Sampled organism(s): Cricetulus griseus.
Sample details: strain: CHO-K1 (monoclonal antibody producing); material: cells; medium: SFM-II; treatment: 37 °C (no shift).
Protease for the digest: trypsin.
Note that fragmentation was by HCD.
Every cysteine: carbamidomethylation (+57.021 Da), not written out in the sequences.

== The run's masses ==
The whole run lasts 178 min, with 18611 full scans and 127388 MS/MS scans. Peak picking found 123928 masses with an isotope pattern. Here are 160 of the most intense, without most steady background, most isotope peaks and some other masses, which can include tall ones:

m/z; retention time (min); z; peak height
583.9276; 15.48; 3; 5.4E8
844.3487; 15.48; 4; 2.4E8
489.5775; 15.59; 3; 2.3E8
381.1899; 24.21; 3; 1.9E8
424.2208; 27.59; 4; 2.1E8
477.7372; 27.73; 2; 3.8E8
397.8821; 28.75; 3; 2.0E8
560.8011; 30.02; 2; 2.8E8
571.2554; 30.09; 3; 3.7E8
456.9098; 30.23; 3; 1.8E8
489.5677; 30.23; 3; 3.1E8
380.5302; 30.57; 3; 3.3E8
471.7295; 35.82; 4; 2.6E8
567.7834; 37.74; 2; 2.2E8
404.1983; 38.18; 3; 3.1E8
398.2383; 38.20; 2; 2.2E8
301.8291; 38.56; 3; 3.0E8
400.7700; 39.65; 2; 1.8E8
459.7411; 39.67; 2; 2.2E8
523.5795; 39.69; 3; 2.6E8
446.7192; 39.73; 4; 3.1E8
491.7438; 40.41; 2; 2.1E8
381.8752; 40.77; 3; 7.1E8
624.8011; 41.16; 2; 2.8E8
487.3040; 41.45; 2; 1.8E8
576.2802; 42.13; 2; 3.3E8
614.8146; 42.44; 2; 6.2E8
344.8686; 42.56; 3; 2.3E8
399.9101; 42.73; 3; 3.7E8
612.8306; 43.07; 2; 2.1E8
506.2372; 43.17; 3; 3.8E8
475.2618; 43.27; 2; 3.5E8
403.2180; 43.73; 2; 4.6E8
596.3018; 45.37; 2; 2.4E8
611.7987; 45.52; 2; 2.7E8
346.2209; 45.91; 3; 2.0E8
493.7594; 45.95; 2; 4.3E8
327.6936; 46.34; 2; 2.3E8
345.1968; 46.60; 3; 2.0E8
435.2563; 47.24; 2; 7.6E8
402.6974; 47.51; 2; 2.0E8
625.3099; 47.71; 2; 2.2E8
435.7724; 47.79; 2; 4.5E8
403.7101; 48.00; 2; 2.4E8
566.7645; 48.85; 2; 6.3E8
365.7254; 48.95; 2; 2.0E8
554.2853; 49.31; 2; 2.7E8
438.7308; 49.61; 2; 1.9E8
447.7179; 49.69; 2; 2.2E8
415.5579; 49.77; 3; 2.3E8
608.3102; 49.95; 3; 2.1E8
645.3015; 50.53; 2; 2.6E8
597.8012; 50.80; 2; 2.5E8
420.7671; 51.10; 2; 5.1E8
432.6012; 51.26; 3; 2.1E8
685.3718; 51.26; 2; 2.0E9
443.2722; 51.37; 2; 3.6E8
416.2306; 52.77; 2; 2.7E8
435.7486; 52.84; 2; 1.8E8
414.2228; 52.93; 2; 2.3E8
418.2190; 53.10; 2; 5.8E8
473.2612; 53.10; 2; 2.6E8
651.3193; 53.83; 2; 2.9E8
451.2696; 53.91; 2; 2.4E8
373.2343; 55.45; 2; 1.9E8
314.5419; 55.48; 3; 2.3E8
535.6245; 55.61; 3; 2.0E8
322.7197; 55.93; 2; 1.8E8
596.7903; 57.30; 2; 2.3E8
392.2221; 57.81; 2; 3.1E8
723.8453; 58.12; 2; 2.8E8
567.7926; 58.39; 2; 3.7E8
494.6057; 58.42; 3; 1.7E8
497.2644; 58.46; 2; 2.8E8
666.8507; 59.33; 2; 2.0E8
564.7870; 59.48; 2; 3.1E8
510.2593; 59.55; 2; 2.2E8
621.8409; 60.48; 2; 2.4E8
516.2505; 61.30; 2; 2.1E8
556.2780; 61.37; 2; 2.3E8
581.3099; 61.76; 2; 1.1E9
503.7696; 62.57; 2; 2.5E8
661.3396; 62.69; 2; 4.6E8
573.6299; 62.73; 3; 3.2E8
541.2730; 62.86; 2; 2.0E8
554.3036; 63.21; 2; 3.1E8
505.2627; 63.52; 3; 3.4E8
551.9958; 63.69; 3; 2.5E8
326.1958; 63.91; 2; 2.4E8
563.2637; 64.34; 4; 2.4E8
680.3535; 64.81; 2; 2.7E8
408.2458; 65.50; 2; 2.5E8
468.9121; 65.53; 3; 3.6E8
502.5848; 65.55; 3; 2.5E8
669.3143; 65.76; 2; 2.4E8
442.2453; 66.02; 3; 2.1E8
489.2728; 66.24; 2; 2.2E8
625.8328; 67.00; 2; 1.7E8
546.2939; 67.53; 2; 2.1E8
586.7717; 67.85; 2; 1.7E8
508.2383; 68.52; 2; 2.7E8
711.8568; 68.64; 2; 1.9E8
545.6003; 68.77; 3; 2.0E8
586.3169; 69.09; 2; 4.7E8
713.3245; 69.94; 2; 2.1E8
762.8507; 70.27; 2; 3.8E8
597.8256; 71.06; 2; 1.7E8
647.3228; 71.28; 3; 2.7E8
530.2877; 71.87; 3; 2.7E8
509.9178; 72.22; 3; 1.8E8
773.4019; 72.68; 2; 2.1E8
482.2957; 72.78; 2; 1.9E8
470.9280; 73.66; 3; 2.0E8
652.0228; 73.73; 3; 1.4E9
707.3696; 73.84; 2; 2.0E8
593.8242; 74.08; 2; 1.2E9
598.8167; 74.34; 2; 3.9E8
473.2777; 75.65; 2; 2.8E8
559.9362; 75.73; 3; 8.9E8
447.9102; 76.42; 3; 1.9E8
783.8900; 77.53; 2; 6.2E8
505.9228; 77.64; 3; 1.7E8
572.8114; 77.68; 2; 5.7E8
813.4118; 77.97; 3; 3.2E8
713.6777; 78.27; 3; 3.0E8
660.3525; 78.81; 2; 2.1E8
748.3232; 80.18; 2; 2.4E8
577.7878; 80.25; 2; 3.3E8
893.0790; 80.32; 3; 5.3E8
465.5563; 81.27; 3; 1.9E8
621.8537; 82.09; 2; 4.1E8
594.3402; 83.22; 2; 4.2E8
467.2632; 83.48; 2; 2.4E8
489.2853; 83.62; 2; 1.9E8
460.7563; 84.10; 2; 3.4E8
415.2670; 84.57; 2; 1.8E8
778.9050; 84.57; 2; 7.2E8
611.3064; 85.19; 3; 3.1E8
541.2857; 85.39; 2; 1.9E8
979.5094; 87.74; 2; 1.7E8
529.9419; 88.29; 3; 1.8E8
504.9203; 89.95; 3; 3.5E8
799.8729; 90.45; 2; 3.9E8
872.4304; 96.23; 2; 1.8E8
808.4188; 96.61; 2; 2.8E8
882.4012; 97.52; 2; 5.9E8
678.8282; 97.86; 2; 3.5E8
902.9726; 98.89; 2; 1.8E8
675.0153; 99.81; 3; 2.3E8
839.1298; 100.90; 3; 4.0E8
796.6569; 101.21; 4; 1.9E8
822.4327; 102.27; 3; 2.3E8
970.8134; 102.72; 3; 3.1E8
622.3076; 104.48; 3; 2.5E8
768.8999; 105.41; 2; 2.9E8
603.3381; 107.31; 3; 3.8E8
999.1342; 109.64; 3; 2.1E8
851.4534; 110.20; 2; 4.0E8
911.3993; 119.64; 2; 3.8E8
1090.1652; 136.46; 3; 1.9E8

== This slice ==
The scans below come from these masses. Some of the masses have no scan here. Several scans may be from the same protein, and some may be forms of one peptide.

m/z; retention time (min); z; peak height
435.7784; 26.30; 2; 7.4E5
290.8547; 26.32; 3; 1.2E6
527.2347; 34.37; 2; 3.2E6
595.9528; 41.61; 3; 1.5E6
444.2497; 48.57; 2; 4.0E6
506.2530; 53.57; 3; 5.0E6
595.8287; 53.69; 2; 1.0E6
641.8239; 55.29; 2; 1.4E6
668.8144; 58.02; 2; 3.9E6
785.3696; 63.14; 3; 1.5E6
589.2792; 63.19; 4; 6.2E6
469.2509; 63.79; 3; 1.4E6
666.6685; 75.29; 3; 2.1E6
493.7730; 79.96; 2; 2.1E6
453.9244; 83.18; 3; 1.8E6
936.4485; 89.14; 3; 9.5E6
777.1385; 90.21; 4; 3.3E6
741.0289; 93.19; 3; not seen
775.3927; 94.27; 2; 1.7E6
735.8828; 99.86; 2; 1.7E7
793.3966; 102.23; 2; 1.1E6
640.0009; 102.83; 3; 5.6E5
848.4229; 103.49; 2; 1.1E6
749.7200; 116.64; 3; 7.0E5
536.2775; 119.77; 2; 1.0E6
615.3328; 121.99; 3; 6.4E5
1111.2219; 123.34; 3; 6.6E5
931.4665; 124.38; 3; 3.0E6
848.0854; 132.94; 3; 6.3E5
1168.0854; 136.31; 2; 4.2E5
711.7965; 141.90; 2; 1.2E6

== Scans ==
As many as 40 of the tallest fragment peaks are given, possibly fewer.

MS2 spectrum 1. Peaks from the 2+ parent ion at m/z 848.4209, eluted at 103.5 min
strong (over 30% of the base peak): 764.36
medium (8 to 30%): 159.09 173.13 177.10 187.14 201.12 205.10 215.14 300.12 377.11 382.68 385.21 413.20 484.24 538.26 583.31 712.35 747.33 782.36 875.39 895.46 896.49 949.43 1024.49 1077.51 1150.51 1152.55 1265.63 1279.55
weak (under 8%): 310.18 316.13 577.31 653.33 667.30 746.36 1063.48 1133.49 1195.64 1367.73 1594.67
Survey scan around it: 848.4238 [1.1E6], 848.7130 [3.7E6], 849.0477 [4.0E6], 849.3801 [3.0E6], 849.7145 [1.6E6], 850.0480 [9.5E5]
Explained peaks: 653.33 y5, 782.36 y6 +E, 895.46 y7 +L, 1024.49 y8 +E, 1152.55 y9 +Q, 1265.63 y10 +L, 201.12 b2 +SL, 764.36 y6-H2O, 413.20 b4-H2O, 173.13 a2
Peptide: SLTELQELESVYER
Match confidence: 0.99

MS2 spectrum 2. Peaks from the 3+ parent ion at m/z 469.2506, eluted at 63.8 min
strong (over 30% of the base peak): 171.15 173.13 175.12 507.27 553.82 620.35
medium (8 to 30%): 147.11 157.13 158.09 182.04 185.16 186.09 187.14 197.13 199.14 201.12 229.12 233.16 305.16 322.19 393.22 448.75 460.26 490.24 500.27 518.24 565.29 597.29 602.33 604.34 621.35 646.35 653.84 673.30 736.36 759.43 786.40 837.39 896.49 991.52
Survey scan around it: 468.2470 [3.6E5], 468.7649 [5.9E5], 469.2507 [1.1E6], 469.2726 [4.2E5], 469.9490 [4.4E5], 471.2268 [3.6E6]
Explained peaks: 175.12 y1 +R, 322.19 y2 +F, 393.22 y3 +A, 507.27 y4 +N, 620.35 y5 +L, 991.52 y8 +EEI, 646.35 y11++ +ATK, 186.09 b2 +NA, 673.30 b6, 786.40 b7 +I, 305.16 y2-NH3, 490.24 y4-NH3, 158.09 a2, 500.27 internal KEEI
Peptide: NATKEEILNAFR
Match confidence: 0.99

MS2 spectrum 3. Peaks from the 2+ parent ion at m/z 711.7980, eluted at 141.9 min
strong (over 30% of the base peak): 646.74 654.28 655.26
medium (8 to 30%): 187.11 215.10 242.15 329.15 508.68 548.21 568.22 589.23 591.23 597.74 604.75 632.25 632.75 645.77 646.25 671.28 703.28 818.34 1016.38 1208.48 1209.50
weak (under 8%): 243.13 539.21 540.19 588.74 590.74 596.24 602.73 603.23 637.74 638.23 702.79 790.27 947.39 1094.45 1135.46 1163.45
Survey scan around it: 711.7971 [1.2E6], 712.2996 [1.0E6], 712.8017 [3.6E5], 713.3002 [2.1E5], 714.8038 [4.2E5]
Explained peaks: 671.28 y5, 818.34 y6 +F, 947.39 y7 +E, 1094.45 y8 +F, 1208.48 y9 +N, 215.10 b2 +DV, 329.15 b3 +N, 1016.38 b8, 1163.45 b9 +F, 242.15 y2-H2O, 243.13 y2-NH3, 187.11 a2, 702.79 parent-H2O++, 703.28 parent-NH3++
Peptide: DVNFEFPEFQL plus a calcium ion in place of two protons (+37.947 Da), site not determined
Match confidence: 0.90

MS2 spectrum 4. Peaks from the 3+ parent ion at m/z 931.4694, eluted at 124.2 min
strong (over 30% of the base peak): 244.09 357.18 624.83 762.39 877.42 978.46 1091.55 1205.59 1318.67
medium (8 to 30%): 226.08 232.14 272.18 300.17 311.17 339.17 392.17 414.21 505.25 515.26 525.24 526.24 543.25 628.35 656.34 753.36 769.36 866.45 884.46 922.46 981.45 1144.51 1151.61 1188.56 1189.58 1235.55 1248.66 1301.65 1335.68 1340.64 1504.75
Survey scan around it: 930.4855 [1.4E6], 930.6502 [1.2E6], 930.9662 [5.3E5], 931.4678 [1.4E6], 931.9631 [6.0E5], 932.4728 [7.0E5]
Explained peaks: 656.34 y5, 884.46 y7 +DL, 1151.61 y10 +PIG, 1248.66 y11 +P, 624.83 y11++, 1335.68 y12 +S, 769.36 b6, 981.45 b8 +PD, 1144.51 b9 +Y, 866.45 y7-H2O, 1318.67 y12-NH3, 1340.64 b11-H2O, 357.18 internal LQD
Peptide: HLQDQFPDYLTVSPPIGDLQAFYK
Match confidence: 0.90

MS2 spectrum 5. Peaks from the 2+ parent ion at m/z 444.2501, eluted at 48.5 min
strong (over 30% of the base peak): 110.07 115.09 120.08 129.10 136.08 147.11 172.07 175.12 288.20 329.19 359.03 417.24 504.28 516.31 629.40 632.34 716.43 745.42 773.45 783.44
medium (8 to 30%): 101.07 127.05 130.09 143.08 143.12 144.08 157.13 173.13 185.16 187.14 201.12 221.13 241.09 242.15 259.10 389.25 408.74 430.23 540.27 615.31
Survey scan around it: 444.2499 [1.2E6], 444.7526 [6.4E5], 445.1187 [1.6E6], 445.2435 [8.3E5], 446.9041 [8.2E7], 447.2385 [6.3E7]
Explained peaks: 175.12 y1 +R, 389.25 y3 +LT, 504.28 y4 +D, 632.34 y5 +Q, 745.42 y6 +L, 143.08 b2 +AA, 615.31 y5-NH3, 115.09 a2, 101.07 immonium Q
Peptide: AALQDLTR
Match confidence: 0.99

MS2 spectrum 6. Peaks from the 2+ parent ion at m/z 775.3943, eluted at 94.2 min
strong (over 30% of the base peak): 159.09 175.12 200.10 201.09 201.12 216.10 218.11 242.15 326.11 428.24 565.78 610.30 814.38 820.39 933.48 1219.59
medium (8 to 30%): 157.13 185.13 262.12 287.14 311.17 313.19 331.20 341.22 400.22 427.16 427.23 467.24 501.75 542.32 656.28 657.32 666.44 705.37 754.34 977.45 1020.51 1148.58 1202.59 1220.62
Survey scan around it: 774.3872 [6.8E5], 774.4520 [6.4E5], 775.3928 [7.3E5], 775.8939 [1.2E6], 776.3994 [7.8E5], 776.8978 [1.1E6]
Explained peaks: 218.11 y2 +QA, 331.20 y3 +L, 657.32 b6, 820.39 b7 +Y, 933.48 b8 +L, 467.24 b8++, 1020.51 b9 +S, 1148.58 b10 +Q, 1219.59 b11 +A, 610.30 b11++, 200.10 y2-H2O, 201.09 y2-NH3, 313.19 y3-H2O, 501.75 b9-H2O++, 565.78 b10-H2O++, 1202.59 b11-NH3, 201.12 a2, 157.13 internal AL-CO, 185.13 internal AL, 216.10 internal SQ, 242.15 internal LQ, 287.14 internal SQA, 400.22 internal LSQA
Peptide: DLDKANYLSQALQA
Match confidence: 0.99

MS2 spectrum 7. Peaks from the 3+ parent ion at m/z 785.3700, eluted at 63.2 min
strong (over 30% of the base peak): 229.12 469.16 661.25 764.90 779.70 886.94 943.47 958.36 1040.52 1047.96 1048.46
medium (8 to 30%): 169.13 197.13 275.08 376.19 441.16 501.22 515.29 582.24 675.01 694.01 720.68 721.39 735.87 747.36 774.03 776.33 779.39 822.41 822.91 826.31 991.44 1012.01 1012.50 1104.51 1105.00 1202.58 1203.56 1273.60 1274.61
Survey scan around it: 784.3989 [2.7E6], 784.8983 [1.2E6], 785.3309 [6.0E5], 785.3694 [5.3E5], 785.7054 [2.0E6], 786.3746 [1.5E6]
Explained peaks: 515.29 y8++, 721.39 y12++, 764.90 y13++ +S, 822.41 y14++ +D, 886.94 y15++ +E, 943.47 y16++ +L, 1012.01 y17++ +H, 675.01 y17+++, 1040.52 y18++ +G, 694.01 y18+++, 747.36 y19+++ +C, 275.08 b2 +NC, 469.16 b4 +GH, 582.24 b5 +L, 826.31 b7 +ED, 1047.96 b18++, 1104.51 b19++ +L, 441.16 a4, 779.70 parent-NH3+++, 229.12 internal LD, 822.91 y14++ 13C, 1048.46 b18++ 13C
Peptide: NCGHLEDSPSLDQLREENLK
Match confidence: 0.99

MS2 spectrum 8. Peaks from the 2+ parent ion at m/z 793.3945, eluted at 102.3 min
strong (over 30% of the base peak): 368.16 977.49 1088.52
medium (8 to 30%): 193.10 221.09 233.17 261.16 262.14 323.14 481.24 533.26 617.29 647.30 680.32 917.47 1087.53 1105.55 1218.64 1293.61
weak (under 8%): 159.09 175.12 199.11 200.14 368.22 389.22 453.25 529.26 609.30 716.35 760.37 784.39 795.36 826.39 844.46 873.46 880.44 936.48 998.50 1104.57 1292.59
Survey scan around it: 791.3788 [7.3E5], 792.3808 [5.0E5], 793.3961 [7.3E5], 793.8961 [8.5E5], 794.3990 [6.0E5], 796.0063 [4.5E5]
Explained peaks: 262.14 y2 +KD, 533.26 y5 +GDV, 680.32 y6 +F, 880.44 y8 +TV, 977.49 y9 +P, 1105.55 y10 +Q, 1218.64 y11 +I, 221.09 b2 +GY, 368.16 b3 +F, 481.24 b4 +I, 609.30 b5 +Q, 1087.53 y10-H2O, 1088.52 y10-NH3, 193.10 a2, 453.25 a4, 784.39 parent-H2O++, 199.11 internal PT, 233.17 internal FI-CO, 261.16 internal FI, 389.22 internal FIQ, 617.29 internal PTVFGD
Peptide: GYFIQPTVFGDVKD
Match confidence: 0.99

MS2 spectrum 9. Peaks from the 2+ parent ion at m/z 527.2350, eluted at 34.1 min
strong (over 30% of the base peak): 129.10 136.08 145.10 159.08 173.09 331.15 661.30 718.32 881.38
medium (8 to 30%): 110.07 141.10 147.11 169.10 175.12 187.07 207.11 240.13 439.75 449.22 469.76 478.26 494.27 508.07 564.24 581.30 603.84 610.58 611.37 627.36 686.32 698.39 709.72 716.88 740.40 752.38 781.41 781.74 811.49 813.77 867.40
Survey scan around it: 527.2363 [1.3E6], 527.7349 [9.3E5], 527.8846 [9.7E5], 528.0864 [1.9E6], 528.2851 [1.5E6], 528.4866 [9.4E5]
Explained peaks: no ion series assigned
Peptide: unidentified

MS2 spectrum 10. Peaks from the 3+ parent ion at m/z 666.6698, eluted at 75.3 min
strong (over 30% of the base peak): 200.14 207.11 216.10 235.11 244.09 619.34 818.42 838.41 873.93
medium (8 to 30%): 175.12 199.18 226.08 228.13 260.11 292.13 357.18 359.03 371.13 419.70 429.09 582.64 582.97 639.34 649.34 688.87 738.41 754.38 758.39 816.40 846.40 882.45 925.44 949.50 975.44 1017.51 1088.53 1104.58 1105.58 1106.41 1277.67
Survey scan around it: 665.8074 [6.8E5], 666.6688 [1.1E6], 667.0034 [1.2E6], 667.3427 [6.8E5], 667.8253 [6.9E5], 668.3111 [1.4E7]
Explained peaks: 619.34 y5, 949.50 y8 +SKD, 1277.67 y11 +SLQ, 639.34 y11++, 688.87 y12++ +V, 738.41 y13++ +V, 818.42 y14++ +C, 882.45 y15++ +Q, 235.11 b2 +AY, 873.93 y15-NH3++, 207.11 a2, 216.10 internal QS, 260.11 internal CV, 292.13 internal YQ
Peptide: AYQCVVSLQSKDPDFIK
Match confidence: 0.90

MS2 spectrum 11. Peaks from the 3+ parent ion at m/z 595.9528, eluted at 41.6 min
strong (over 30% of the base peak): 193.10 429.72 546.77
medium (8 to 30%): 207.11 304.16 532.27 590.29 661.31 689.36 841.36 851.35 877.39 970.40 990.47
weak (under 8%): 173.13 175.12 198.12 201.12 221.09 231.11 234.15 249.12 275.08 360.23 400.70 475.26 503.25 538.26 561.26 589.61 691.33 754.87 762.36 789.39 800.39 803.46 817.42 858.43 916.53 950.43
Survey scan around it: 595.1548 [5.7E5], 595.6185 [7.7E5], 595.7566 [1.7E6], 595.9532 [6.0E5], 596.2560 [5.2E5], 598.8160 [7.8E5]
Explained peaks: 360.23 y3 +GRK, 475.26 y4 +D, 590.29 y5 +D, 689.36 y6 +V, 817.42 y7 +Q, 754.87 y13++, 800.39 y7-NH3, 400.70 y7-NH3++, 851.35 b7-H2O, 950.43 b8-H2O, 249.12 a2, 589.61 parent-H2O+++
Peptide: EFEDKGYVQVDDGRK picked at isotope +1
Match confidence: 0.90

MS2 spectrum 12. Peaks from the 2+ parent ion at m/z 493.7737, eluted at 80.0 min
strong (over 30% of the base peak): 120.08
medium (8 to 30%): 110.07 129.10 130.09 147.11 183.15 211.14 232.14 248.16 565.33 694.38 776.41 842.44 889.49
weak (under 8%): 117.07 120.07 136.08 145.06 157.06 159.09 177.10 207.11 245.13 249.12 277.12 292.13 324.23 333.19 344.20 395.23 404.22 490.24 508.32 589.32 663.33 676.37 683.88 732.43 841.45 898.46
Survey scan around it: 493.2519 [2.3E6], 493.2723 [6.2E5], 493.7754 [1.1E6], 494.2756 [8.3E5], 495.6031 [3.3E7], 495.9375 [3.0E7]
Explained peaks: 147.11 y1 +K, 333.19 y2 +W, 404.22 y3 +A, 663.33 y5 +MQ, 776.41 y6 +L, 889.49 y7 +L, 211.14 b2 +PL, 324.23 b3 +L, 129.10 y1-H2O, 130.09 y1-NH3, 183.15 a2, 159.09 immonium W
Peptide: PLLMQAWK
Match confidence: 0.99

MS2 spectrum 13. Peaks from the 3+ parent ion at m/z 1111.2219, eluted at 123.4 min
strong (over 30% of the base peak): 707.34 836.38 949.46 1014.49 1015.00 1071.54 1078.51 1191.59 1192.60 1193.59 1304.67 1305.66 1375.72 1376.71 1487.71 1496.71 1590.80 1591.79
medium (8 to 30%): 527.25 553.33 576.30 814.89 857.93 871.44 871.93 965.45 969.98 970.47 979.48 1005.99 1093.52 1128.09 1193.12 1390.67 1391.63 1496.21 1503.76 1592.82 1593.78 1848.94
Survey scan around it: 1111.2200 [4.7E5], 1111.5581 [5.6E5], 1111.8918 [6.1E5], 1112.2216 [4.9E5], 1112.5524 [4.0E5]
Explained peaks: 576.30 y5, 707.34 y6 +M, 836.38 y7 +E, 949.46 y8 +L, 1078.51 y9 +E, 1191.59 y10 +L, 1304.67 y11 +L, 1375.72 y12 +A, 1503.76 y13 +Q, 1590.80 y14 +S, 1496.21 y27++, 553.33 b5, 814.89 b15++, 871.44 b16++ +I, 1014.49 b19++ +SQA, 1487.71 y27-NH3++, 969.98 b18-H2O++, 970.47 b18-NH3++, 1005.99 b19-NH3++, 527.25 internal PN(deam)GEK, 1015.00 b19++ 13C, 1192.60 y10 13C, 1305.66 y11 13C, 1591.79 y14 13C
Peptide: IVKPN(deam)GEKPDEFESGISQALLELEMNSDLK
Match confidence: 0.80

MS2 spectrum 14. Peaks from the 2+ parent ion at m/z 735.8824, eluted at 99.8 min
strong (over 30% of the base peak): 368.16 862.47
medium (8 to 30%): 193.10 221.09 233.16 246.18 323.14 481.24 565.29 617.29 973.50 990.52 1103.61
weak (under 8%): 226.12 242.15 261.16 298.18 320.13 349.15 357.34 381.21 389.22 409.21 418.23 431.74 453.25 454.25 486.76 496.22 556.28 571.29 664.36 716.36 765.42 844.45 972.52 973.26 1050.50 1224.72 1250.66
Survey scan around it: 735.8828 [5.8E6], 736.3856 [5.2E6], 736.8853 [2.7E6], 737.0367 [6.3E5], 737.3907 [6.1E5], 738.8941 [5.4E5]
Compared with scan 8, the neutral mass is about 115.02 Da lighter. The peaks in common include that scan's b2, b3 and b4. Shifted by that mass: scan 8's y5 to 418.23 (y4 here), y6 to 565.29 (y5 here), y8 to 765.42 (y7 here), y9 to 862.47 (y8 here), y10 to 990.52 (y9 here).
Explained peaks: 246.18 y2 +VK, 418.23 y4 +GD, 565.29 y5 +F, 664.36 y6 +V, 765.42 y7 +T, 862.47 y8 +P, 431.74 y8++, 990.52 y9 +Q, 1103.61 y10 +I, 1250.66 y11 +F, 221.09 b2 +GY, 368.16 b3 +F, 481.24 b4 +I, 844.45 y8-H2O, 972.52 y9-H2O, 973.50 y9-NH3, 486.76 y9-H2O++, 193.10 a2, 453.25 a4, 226.12 internal QP, 233.16 internal FI-CO, 242.15 internal IQ, 261.16 internal FI, 298.18 internal PTV, 320.13 internal FGD, 389.22 internal FIQ, 617.29 internal PTVFGD
Peptide: GYFIQPTVFGDVK
Match confidence: 0.99

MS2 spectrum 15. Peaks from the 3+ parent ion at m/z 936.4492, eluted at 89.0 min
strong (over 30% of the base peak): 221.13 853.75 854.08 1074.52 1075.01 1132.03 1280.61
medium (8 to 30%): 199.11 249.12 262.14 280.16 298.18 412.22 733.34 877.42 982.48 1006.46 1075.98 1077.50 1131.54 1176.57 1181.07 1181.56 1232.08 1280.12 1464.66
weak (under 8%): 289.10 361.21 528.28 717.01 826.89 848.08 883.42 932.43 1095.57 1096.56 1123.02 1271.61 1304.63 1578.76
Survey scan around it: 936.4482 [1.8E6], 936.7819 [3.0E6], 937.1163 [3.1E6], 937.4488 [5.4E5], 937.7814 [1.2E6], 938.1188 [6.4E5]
Explained peaks: 262.14 y2 +DK, 361.21 y3 +V, 877.42 y8, 1006.46 y9 +E, 1077.50 y10 +A, 1176.57 y11 +V, 1304.63 y12 +Q, 1464.66 y13 +C, 982.48 y18++, 1074.52 y20++ +PS, 1181.07 y22++ +VN, 1280.12 y24++ +PT, 249.12 b2 +TF, 1131.54 b11, 1123.02 y21-NH3++, 1271.61 y24-NH3++, 528.28 b5-H2O, 221.13 a2, 280.16 internal PTV-H2O, 298.18 internal PTV, 412.22 internal PTVN, 1181.56 y22++ 13C
Peptide: TFPTVNPSTGEVICQVAEGSKEDVDK
Match confidence: 0.99

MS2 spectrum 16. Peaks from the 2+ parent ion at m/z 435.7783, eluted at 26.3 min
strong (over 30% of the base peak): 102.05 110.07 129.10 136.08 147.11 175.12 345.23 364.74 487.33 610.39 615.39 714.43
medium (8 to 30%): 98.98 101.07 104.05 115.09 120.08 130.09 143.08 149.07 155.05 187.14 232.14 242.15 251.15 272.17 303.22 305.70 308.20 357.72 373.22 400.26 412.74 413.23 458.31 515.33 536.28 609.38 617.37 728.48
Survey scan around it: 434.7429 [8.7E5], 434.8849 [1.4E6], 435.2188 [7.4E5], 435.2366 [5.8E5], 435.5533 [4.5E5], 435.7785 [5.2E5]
Explained peaks: 175.12 y1 +R, 303.22 y2 +K, 487.33 y4 +AL, 615.39 y5 +Q, 308.20 y5++, 728.48 y6 +L, 364.74 y6++, 400.26 y7++ +A, 143.08 b2 +AA, 115.09 a2, 101.07 immonium Q
Peptide: AALQALKR
Match confidence: 0.99

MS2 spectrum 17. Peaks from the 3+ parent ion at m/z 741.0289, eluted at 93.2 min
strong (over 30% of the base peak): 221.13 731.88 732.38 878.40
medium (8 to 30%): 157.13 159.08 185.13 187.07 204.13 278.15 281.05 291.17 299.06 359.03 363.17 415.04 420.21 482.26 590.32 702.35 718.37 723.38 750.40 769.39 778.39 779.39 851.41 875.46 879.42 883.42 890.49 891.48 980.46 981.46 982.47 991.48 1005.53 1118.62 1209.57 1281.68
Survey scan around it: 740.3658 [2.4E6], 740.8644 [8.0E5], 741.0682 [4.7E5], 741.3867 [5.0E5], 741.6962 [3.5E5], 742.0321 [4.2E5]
Against scan 15, this peptide measures about 586.26 Da lighter. Moved by the same mass: scan 15's y8 to 291.17 (y3 here), y9 to 420.21 (y4 here), y11 to 590.32 (y6 here), y12 to 718.37 (y7 here), y13 to 878.40 (y8 here).
Explained peaks: 291.17 y3 +GSK, 420.21 y4 +E, 590.32 y6 +VA, 718.37 y7 +Q, 878.40 y8 +C, 991.48 y9 +I, 879.42 y17-NH3++, 221.13 a2
Peptide: TFPTVNPSTGEVICQVAEGSK
Match confidence: 0.90

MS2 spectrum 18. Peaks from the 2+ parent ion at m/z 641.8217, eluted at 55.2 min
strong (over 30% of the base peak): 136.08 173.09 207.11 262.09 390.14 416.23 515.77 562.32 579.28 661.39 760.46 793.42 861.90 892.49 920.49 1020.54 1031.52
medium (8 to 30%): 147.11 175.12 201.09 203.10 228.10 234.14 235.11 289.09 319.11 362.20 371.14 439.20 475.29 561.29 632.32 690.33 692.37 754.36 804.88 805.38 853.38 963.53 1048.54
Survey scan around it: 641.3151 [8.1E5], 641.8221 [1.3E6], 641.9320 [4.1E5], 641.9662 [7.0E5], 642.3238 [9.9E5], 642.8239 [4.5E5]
Explained peaks: 147.11 y1 +K, 234.14 y2 +S, 362.20 y3 +Q, 475.29 y4 +L, 562.32 y5 +S, 661.39 y6 +V, 760.46 y7 +V, 920.49 y8 +C, 1048.54 y9 +Q, 235.11 b2 +AY, 1031.52 y9-NH3, 515.77 y9-H2O++, 207.11 a2, 289.09 internal QC, 136.08 immonium Y
Peptide: AYQCVVSLQSK
Match confidence: 0.99
Another precursor seems to contribute: TCGAVTLYPSGR (2+), giving 175.12 y1, 262.09 b2, 319.11 b3, 390.14 b4, 416.23 y4, 579.28 y5, 692.37 y6, 793.42 y7, 892.49 y8, 963.53 y9, 1020.54 y10

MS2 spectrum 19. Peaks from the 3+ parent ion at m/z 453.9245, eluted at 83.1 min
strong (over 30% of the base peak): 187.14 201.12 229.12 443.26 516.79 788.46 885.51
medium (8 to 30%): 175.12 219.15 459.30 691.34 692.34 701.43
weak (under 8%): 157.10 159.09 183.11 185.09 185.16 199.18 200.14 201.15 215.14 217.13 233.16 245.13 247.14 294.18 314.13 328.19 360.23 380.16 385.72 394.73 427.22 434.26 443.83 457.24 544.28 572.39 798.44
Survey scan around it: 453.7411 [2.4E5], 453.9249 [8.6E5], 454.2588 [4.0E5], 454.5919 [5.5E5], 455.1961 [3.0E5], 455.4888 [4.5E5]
Explained peaks: 175.12 y1 +R, 360.23 y3 +GK, 459.30 y4 +V, 572.39 y5 +I, 701.43 y6 +E, 788.46 y7 +S, 394.73 y7++, 885.51 y8 +P, 443.26 y8++, 516.79 y9++ +F, 229.12 b2 +DL, 328.19 b3 +V, 385.72 y7-H2O++, 434.26 y8-H2O++, 457.24 b4-H2O, 201.12 a2, 157.10 internal VG, 185.09 internal PS, 217.13 internal FP-CO, 219.15 internal VF-CO, 245.13 internal FP, 247.14 internal VF, 314.13 internal PSE, 427.22 internal PSEI
Peptide: DLVFPSEIVGKR
Match confidence: 0.99

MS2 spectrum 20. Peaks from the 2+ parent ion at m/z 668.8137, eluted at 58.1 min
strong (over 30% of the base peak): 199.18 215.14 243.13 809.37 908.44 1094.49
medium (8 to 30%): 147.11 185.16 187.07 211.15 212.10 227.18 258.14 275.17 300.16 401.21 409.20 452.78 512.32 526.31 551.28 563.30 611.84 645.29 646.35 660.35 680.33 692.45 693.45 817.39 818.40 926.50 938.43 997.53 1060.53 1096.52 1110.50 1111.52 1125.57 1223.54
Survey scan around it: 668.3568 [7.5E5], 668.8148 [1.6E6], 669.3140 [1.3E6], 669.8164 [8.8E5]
Explained peaks: 147.11 y1 +K, 275.17 y2 +Q, 551.28 y4 +FE, 680.33 y5 +E, 809.37 y6 +E, 908.44 y7 +V, 1094.49 y9 +GE, 1223.54 y10 +E, 243.13 b2 +LE, 300.16 b3 +G, 258.14 y2-NH3, 215.14 a2, 187.07 internal EG
Peptide: LEGEVEEFEQK
Match confidence: 0.99

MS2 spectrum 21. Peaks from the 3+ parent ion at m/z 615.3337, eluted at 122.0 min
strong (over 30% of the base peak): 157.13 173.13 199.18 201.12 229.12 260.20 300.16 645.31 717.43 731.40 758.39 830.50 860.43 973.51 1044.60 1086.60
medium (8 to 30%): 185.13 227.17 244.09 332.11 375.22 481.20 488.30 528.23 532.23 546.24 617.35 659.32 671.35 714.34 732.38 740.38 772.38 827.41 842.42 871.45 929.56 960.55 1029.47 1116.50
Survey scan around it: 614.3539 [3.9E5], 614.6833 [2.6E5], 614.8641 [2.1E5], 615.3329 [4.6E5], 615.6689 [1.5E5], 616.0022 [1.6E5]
Explained peaks: 260.20 y2 +IK, 375.22 y3 +D, 488.30 y4 +L, 617.35 y5 +E, 731.40 y6 +N, 860.43 y7 +E, 973.51 y8 +I, 1086.60 y9 +L, 201.12 b2 +VT, 532.23 b5 +SED, 645.31 b6 +L, 758.39 b7 +I, 842.42 y7-H2O, 740.38 b7-H2O, 173.13 a2, 199.18 internal LI-CO, 227.17 internal LI, 229.12 internal DL, 244.09 internal EN, 332.11 internal SED
Peptide: VTSEDLILIENELDIK
Match confidence: 0.99

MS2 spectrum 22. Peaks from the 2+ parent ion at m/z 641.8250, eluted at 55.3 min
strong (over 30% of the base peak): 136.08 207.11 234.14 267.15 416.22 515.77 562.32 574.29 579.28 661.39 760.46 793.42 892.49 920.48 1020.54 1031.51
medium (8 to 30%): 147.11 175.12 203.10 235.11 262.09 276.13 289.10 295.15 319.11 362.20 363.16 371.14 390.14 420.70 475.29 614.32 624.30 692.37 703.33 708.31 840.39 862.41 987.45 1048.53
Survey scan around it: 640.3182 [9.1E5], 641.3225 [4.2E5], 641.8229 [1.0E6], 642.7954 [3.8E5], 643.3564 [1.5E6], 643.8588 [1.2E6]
Same precursor as scan 18 and at about the same time. The peaks in common include that scan's y1, y2, y3, y4, y5, y6, y7 and y8.
Explained peaks: 147.11 y1 +K, 234.14 y2 +S, 362.20 y3 +Q, 475.29 y4 +L, 562.32 y5 +S, 661.39 y6 +V, 760.46 y7 +V, 920.48 y8 +C, 235.11 b2 +AY, 363.16 b3 +Q, 515.77 y9-H2O++, 207.11 a2, 289.10 internal QC, 136.08 immonium Y
Peptide: AYQCVVSLQSK
Match confidence: 0.99
Another precursor seems to contribute: TCGAVTLYPSGR (2+), giving 175.12 y1, 262.09 b2, 319.11 b3, 390.14 b4, 416.22 y4, 692.37 y6, 793.42 y7, 892.49 y8, 1020.54 y10

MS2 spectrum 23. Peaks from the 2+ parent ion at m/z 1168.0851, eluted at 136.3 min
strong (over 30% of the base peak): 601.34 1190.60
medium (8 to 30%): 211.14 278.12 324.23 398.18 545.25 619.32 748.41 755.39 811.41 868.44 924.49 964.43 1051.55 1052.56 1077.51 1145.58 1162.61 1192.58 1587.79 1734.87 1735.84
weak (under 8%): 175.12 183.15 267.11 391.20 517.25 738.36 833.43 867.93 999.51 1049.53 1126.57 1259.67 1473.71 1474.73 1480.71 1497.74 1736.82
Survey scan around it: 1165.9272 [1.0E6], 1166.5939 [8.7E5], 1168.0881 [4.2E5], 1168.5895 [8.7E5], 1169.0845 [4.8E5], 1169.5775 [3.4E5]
Explained peaks: 278.12 y2 +MQ, 391.20 y3 +L, 601.34 y5 +PL, 748.41 y6 +F, 1145.58 y9 +PWN, 267.11 b2 +HE, 619.32 b6, 964.43 b9 +CGQ, 1077.51 b10 +I, 1190.60 b11 +I, 1473.71 b13 +PW, 1587.79 b14 +N, 1734.87 b15 +F, 867.93 b15++, 1162.61 a11, 183.15 internal IP-CO, 211.14 internal IP, 324.23 internal IIP, 398.18 internal PWN, 545.25 internal PWNF, 755.39 internal PWNFPL
Peptide: HEPVGVCGQIIPWNFPLLMQ
Match confidence: 0.99

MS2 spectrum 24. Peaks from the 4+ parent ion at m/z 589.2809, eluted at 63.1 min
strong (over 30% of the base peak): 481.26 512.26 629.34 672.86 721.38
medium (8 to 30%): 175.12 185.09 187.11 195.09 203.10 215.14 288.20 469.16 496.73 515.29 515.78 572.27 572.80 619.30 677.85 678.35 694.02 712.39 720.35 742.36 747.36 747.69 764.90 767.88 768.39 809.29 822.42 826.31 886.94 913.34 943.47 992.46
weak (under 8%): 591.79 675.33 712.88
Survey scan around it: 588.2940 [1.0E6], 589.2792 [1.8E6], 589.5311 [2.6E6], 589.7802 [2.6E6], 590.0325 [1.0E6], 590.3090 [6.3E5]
The same neutral mass as scan 7, in a different charge state and at about the same time. The peaks in common include that scan's y8++, y12++, y13++, y14++, y15++, y16++, y18+++ and y19+++.
Explained peaks: 515.29 y8++, 572.80 y9++ +D, 629.34 y10++ +L, 672.86 y11++ +S, 721.38 y12++ +P, 481.26 y12+++, 764.90 y13++ +S, 822.42 y14++ +D, 886.94 y15++ +E, 943.47 y16++ +L, 694.02 y18+++ +GH, 747.36 y19+++ +C, 469.16 b4, 826.31 b7 +LED, 913.34 b8 +S, 809.29 b7-NH3, 185.09 internal SP, 195.09 internal GH, 747.69 y19+++ 13C
Peptide: NCGHLEDSPSLDQLREENLK
Match confidence: 0.99

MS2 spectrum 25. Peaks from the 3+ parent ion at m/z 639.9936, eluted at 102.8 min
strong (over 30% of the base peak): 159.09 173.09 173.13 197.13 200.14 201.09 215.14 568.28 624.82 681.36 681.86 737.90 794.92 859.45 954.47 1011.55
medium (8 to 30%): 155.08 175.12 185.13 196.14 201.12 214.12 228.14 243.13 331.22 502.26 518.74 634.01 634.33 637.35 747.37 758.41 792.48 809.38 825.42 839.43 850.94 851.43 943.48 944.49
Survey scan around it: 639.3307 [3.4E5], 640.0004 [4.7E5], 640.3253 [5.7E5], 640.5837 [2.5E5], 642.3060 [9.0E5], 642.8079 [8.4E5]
Explained peaks: 175.12 y1 +R, 331.22 y2 +R, 518.74 y9++, 568.28 y10++ +V, 624.82 y11++ +L, 681.36 y12++ +L, 737.90 y13++ +L, 794.92 y14++ +N, 859.45 y15++ +E, 201.09 b2 +AE, 173.09 a2, 200.14 internal NL-CO, 228.14 internal NL, 681.86 y12++ 13C
Peptide: AEENLLLVLGSDMSDRR
Match confidence: 0.99

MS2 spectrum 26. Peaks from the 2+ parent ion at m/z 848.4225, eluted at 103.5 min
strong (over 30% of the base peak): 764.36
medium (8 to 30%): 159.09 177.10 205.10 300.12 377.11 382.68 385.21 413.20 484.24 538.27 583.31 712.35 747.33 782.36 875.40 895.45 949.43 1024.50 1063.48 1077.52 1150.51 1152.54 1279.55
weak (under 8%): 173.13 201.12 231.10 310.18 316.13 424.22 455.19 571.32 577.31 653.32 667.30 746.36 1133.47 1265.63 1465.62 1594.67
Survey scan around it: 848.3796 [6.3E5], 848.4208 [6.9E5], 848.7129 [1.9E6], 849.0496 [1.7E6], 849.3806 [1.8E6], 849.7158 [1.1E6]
Same precursor as scan 1 and at about the same time. Recurring here: that scan's b2, y5, y6, y7, y8, y9 and y10.
Explained peaks: 653.32 y5, 782.36 y6 +E, 895.45 y7 +L, 1024.50 y8 +E, 1152.54 y9 +Q, 1265.63 y10 +L, 201.12 b2 +SL, 764.36 y6-H2O, 413.20 b4-H2O, 173.13 a2
Peptide: SLTELQELESVYER
Match confidence: 0.99

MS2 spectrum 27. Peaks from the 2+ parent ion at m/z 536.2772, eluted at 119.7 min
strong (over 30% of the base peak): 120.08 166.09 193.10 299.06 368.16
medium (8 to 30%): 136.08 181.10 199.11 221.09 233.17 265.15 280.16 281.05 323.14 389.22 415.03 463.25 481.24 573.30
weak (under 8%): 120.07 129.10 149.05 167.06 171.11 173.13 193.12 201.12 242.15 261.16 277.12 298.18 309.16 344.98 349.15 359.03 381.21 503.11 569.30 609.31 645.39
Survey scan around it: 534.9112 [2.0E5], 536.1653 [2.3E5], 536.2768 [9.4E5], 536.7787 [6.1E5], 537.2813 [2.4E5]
Against scan 14, this peptide measures about 399.21 Da lighter. Shared peaks include scan 14's b2, b3 and b4. Moved by the same mass: scan 14's y5 to 166.09 (y1 here), y6 to 265.15 (y2 here), y8 to 463.25 (y4 here).
Explained peaks: 166.09 y1 +F, 265.15 y2 +V, 463.25 y4 +PT, 221.09 b2 +GY, 368.16 b3 +F, 481.24 b4 +I, 573.30 y5-H2O, 193.10 a2, 171.11 internal PT-CO, 173.13 internal TV-CO, 181.10 internal PT-H2O, 199.11 internal PT, 201.12 internal TV, 233.17 internal FI-CO, 242.15 internal IQ, 261.16 internal FI, 389.22 internal FIQ, 120.08 immonium F, 136.08 immonium Y
Peptide: GYFIQPTVF
Match confidence: 0.99

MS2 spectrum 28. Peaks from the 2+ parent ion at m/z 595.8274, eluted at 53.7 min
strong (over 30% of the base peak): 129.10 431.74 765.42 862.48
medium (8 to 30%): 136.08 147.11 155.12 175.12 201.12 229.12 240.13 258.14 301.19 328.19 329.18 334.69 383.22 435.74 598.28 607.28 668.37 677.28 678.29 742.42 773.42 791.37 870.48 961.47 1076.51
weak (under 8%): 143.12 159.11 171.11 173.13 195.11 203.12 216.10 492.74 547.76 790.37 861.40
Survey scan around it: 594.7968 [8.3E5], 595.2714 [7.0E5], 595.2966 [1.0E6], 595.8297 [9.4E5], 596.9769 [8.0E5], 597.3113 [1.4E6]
Explained peaks: 175.12 y1 +R, 668.37 y6, 334.69 y6++, 765.42 y7 +P, 383.22 y7++, 862.48 y8 +P, 431.74 y8++, 201.12 b2 +LS, 258.14 b3 +G, 329.18 b4 +A, 240.13 b3-H2O, 173.13 a2, 301.19 a4, 143.12 internal GL-CO, 171.11 internal GL, 195.11 internal PP, 216.10 internal SGA
Peptide: LSGAPPPPEGLR
Match confidence: 0.99

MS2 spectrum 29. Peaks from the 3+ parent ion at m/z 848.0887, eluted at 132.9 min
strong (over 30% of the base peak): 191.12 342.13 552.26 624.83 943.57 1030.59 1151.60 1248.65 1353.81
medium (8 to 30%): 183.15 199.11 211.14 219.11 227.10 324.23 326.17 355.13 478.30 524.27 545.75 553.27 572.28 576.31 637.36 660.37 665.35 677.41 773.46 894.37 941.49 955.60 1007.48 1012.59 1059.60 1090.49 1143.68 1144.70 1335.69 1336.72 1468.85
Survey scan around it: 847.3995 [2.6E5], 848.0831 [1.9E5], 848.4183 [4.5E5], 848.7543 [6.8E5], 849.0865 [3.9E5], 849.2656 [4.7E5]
Compared with scan 4, this peptide measures about 250.14 Da lighter. The peaks in common include that scan's y10, y11, y11++ and y12. Shifted by that mass: scan 4's b9 to 894.37 (b7 here).
Explained peaks: 941.49 y8, 1151.60 y10 +PI, 576.31 y10++, 1248.65 y11 +P, 624.83 y11++, 1335.69 y12 +S, 894.37 b7, 355.13 b3-NH3, 1090.49 b9-H2O
Peptide: QDQFPDYLTVSPPIGDLQAFYK
Match confidence: 0.60

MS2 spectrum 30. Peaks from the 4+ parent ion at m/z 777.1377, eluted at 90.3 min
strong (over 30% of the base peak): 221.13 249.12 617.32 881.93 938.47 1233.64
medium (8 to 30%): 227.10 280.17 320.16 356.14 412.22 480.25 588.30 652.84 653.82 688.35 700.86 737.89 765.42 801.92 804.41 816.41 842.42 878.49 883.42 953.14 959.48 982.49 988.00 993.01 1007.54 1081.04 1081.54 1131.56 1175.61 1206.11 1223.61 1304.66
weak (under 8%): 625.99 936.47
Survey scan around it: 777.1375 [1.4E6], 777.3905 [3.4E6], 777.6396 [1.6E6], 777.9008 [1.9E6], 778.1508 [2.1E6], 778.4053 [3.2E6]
Compared with scan 15, this peptide measures about 298.20 Da heavier. Shared peaks include scan 15's b2. Moved by the same mass, divided by the ion's charge: scan 15's y8 to 1175.61 (y11 here), y9 to 1304.66 (y12 here), y18++ to 1131.56 (y21++ here), y20++ to 1223.61 (y23++ here).
Explained peaks: 1175.61 y11, 1304.66 y12 +E, 652.84 y12++, 688.35 y13++ +A, 737.89 y14++ +V, 801.92 y15++ +Q, 881.93 y16++ +C, 588.30 y16+++, 938.47 y17++ +I, 625.99 y17+++, 988.00 y18++ +V, 1081.04 y20++ +GE, 1131.56 y21++ +T, 1223.61 y23++ +PS, 953.14 y27+++, 249.12 b2 +TF, 221.13 a2, 412.22 internal PTVN, 1081.54 y20++ 13C
Peptide: TFPTVNPSTGEVICQVAEGSKEDVDKAVK
Match confidence: 0.90

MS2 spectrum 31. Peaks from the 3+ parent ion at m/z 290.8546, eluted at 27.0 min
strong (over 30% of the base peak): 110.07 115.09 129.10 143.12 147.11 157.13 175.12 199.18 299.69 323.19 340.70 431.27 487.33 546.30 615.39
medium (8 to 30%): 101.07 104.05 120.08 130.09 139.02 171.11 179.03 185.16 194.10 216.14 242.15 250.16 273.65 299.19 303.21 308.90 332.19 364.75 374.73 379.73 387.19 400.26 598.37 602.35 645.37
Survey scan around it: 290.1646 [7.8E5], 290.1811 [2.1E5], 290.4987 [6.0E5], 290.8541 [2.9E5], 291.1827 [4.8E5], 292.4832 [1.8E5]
Same neutral mass as scan 16, at another charge. Shared peaks include that scan's y1, y2, y4, y5, y6++ and y7++.
Explained peaks: 175.12 y1 +R, 303.21 y2 +K, 487.33 y4 +AL, 615.39 y5 +Q, 364.75 y6++ +L, 400.26 y7++ +A, 598.37 y5-NH3, 299.69 y5-NH3++, 115.09 a2, 101.07 immonium Q
Peptide: AALQALKR
Match confidence: 0.99

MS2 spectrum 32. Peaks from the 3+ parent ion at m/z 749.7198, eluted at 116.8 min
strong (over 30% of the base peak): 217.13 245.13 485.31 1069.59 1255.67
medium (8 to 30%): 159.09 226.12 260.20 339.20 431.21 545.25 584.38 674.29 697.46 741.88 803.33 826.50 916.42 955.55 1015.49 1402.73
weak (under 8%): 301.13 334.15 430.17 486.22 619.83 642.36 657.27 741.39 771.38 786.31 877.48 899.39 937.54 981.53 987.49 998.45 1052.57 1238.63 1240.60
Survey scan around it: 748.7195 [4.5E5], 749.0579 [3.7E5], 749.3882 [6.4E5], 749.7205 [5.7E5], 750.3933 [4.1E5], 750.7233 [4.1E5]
Explained peaks: 642.36 y5, 981.53 y8 +PLE
Peptide: LLQFMEQNVYPLEPELQR
Match confidence: 0.60

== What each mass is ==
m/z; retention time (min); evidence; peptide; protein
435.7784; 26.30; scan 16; AALQALKR; Chmp4b
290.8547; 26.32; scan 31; AALQALKR; Chmp4b
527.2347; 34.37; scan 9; unlabelled; -
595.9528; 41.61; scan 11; EFEDKGYVQVDDGRK picked at isotope +1; RARS1
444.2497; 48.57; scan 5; AALQDLTR; Polr1b
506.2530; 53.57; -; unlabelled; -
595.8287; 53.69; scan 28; LSGAPPPPEGLR; Cog4
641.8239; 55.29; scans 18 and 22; AYQCVVSLQSK; RARS1
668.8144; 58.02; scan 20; LEGEVEEFEQK; Bst2
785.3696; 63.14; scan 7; NCGHLEDSPSLDQLREENLK; RARS1
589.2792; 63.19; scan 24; NCGHLEDSPSLDQLREENLK; RARS1
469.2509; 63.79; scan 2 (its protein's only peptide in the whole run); NATKEEILNAFR; Rbm6 (rests on one peptide)
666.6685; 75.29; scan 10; AYQCVVSLQSKDPDFIK; RARS1
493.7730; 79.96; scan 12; PLLMQAWK; aldehyde dehydrogenase (NAD(+)) (A0A061IA65)
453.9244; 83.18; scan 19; DLVFPSEIVGKR; Rps7
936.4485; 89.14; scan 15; TFPTVNPSTGEVICQVAEGSKEDVDK; aldehyde dehydrogenase (NAD(+)) (A0A061IA65)
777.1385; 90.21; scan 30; TFPTVNPSTGEVICQVAEGSKEDVDKAVK; aldehyde dehydrogenase (NAD(+)) (A0A061IA65)
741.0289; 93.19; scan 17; TFPTVNPSTGEVICQVAEGSK; aldehyde dehydrogenase (NAD(+)) (A0A061IA65)
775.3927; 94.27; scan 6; DLDKANYLSQALQA; aldehyde dehydrogenase (NAD(+)) (A0A061IA65)
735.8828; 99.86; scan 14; GYFIQPTVFGDVK; aldehyde dehydrogenase (NAD(+)) (A0A061IA65)
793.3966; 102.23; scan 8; GYFIQPTVFGDVKD; aldehyde dehydrogenase (NAD(+)) (A0A061IA65)
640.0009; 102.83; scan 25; AEENLLLVLGSDMSDRR; Cog4
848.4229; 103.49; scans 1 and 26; SLTELQELESVYER; Cog4
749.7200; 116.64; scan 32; LLQFMEQNVYPLEPELQR (uncertain); aldehyde dehydrogenase (NAD(+)) (A0A061IA65), if the peptide is right
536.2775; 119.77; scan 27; GYFIQPTVF; aldehyde dehydrogenase (NAD(+)) (A0A061IA65)
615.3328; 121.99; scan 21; VTSEDLILIENELDIK; Mrpl21
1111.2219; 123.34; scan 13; IVKPN(deam)GEKPDEFESGISQALLELEMNSDLK (uncertain); Rps7, if the peptide is right
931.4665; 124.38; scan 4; HLQDQFPDYLTVSPPIGDLQAFYK; RARS1
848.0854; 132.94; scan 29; QDQFPDYLTVSPPIGDLQAFYK (uncertain); RARS1, if the peptide is right
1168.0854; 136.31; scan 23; HEPVGVCGQIIPWNFPLLMQ; aldehyde dehydrogenase (NAD(+)) (A0A061IA65)
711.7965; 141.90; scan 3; DVNFEFPEFQL plus a calcium ion in place of two protons (+37.947 Da), site not determined; Rps7

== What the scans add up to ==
- Scans 1, 25, 26 and 28: 3 peptides of Conserved oligomeric Golgi complex subunit 4 (Cog4, G3HAF3). These scans cover residues 10-21, 35-48 and 247-263 of its 785 residues.
- Scans 3 and 19: 2 peptides of 40S ribosomal protein S7 (Rps7, A0A3L7HDQ3). These scans cover residues 132-143 and 184-194 of its 194 residues. Scan 13 may belong here too.
- Scans 4, 7, 10, 11, 18, 22 and 24: 5 peptides of Arginine--tRNA ligase, cytoplasmic (RARS1, P37880). These scans cover residues 31-50, 252-275, 291-307 and 349-363 of its 661 residues. Scan 29 may belong here too.
- Scans 6, 8, 12, 14, 15, 17, 23, 27 and 30: 9 peptides of aldehyde dehydrogenase (NAD(+)) (H671_4g11405, A0A061IA65). These scans cover residues 1002-1030, 1122-1144, 1344-1357 and 1401-1414 of its 2661 residues. Scan 32 may belong here too.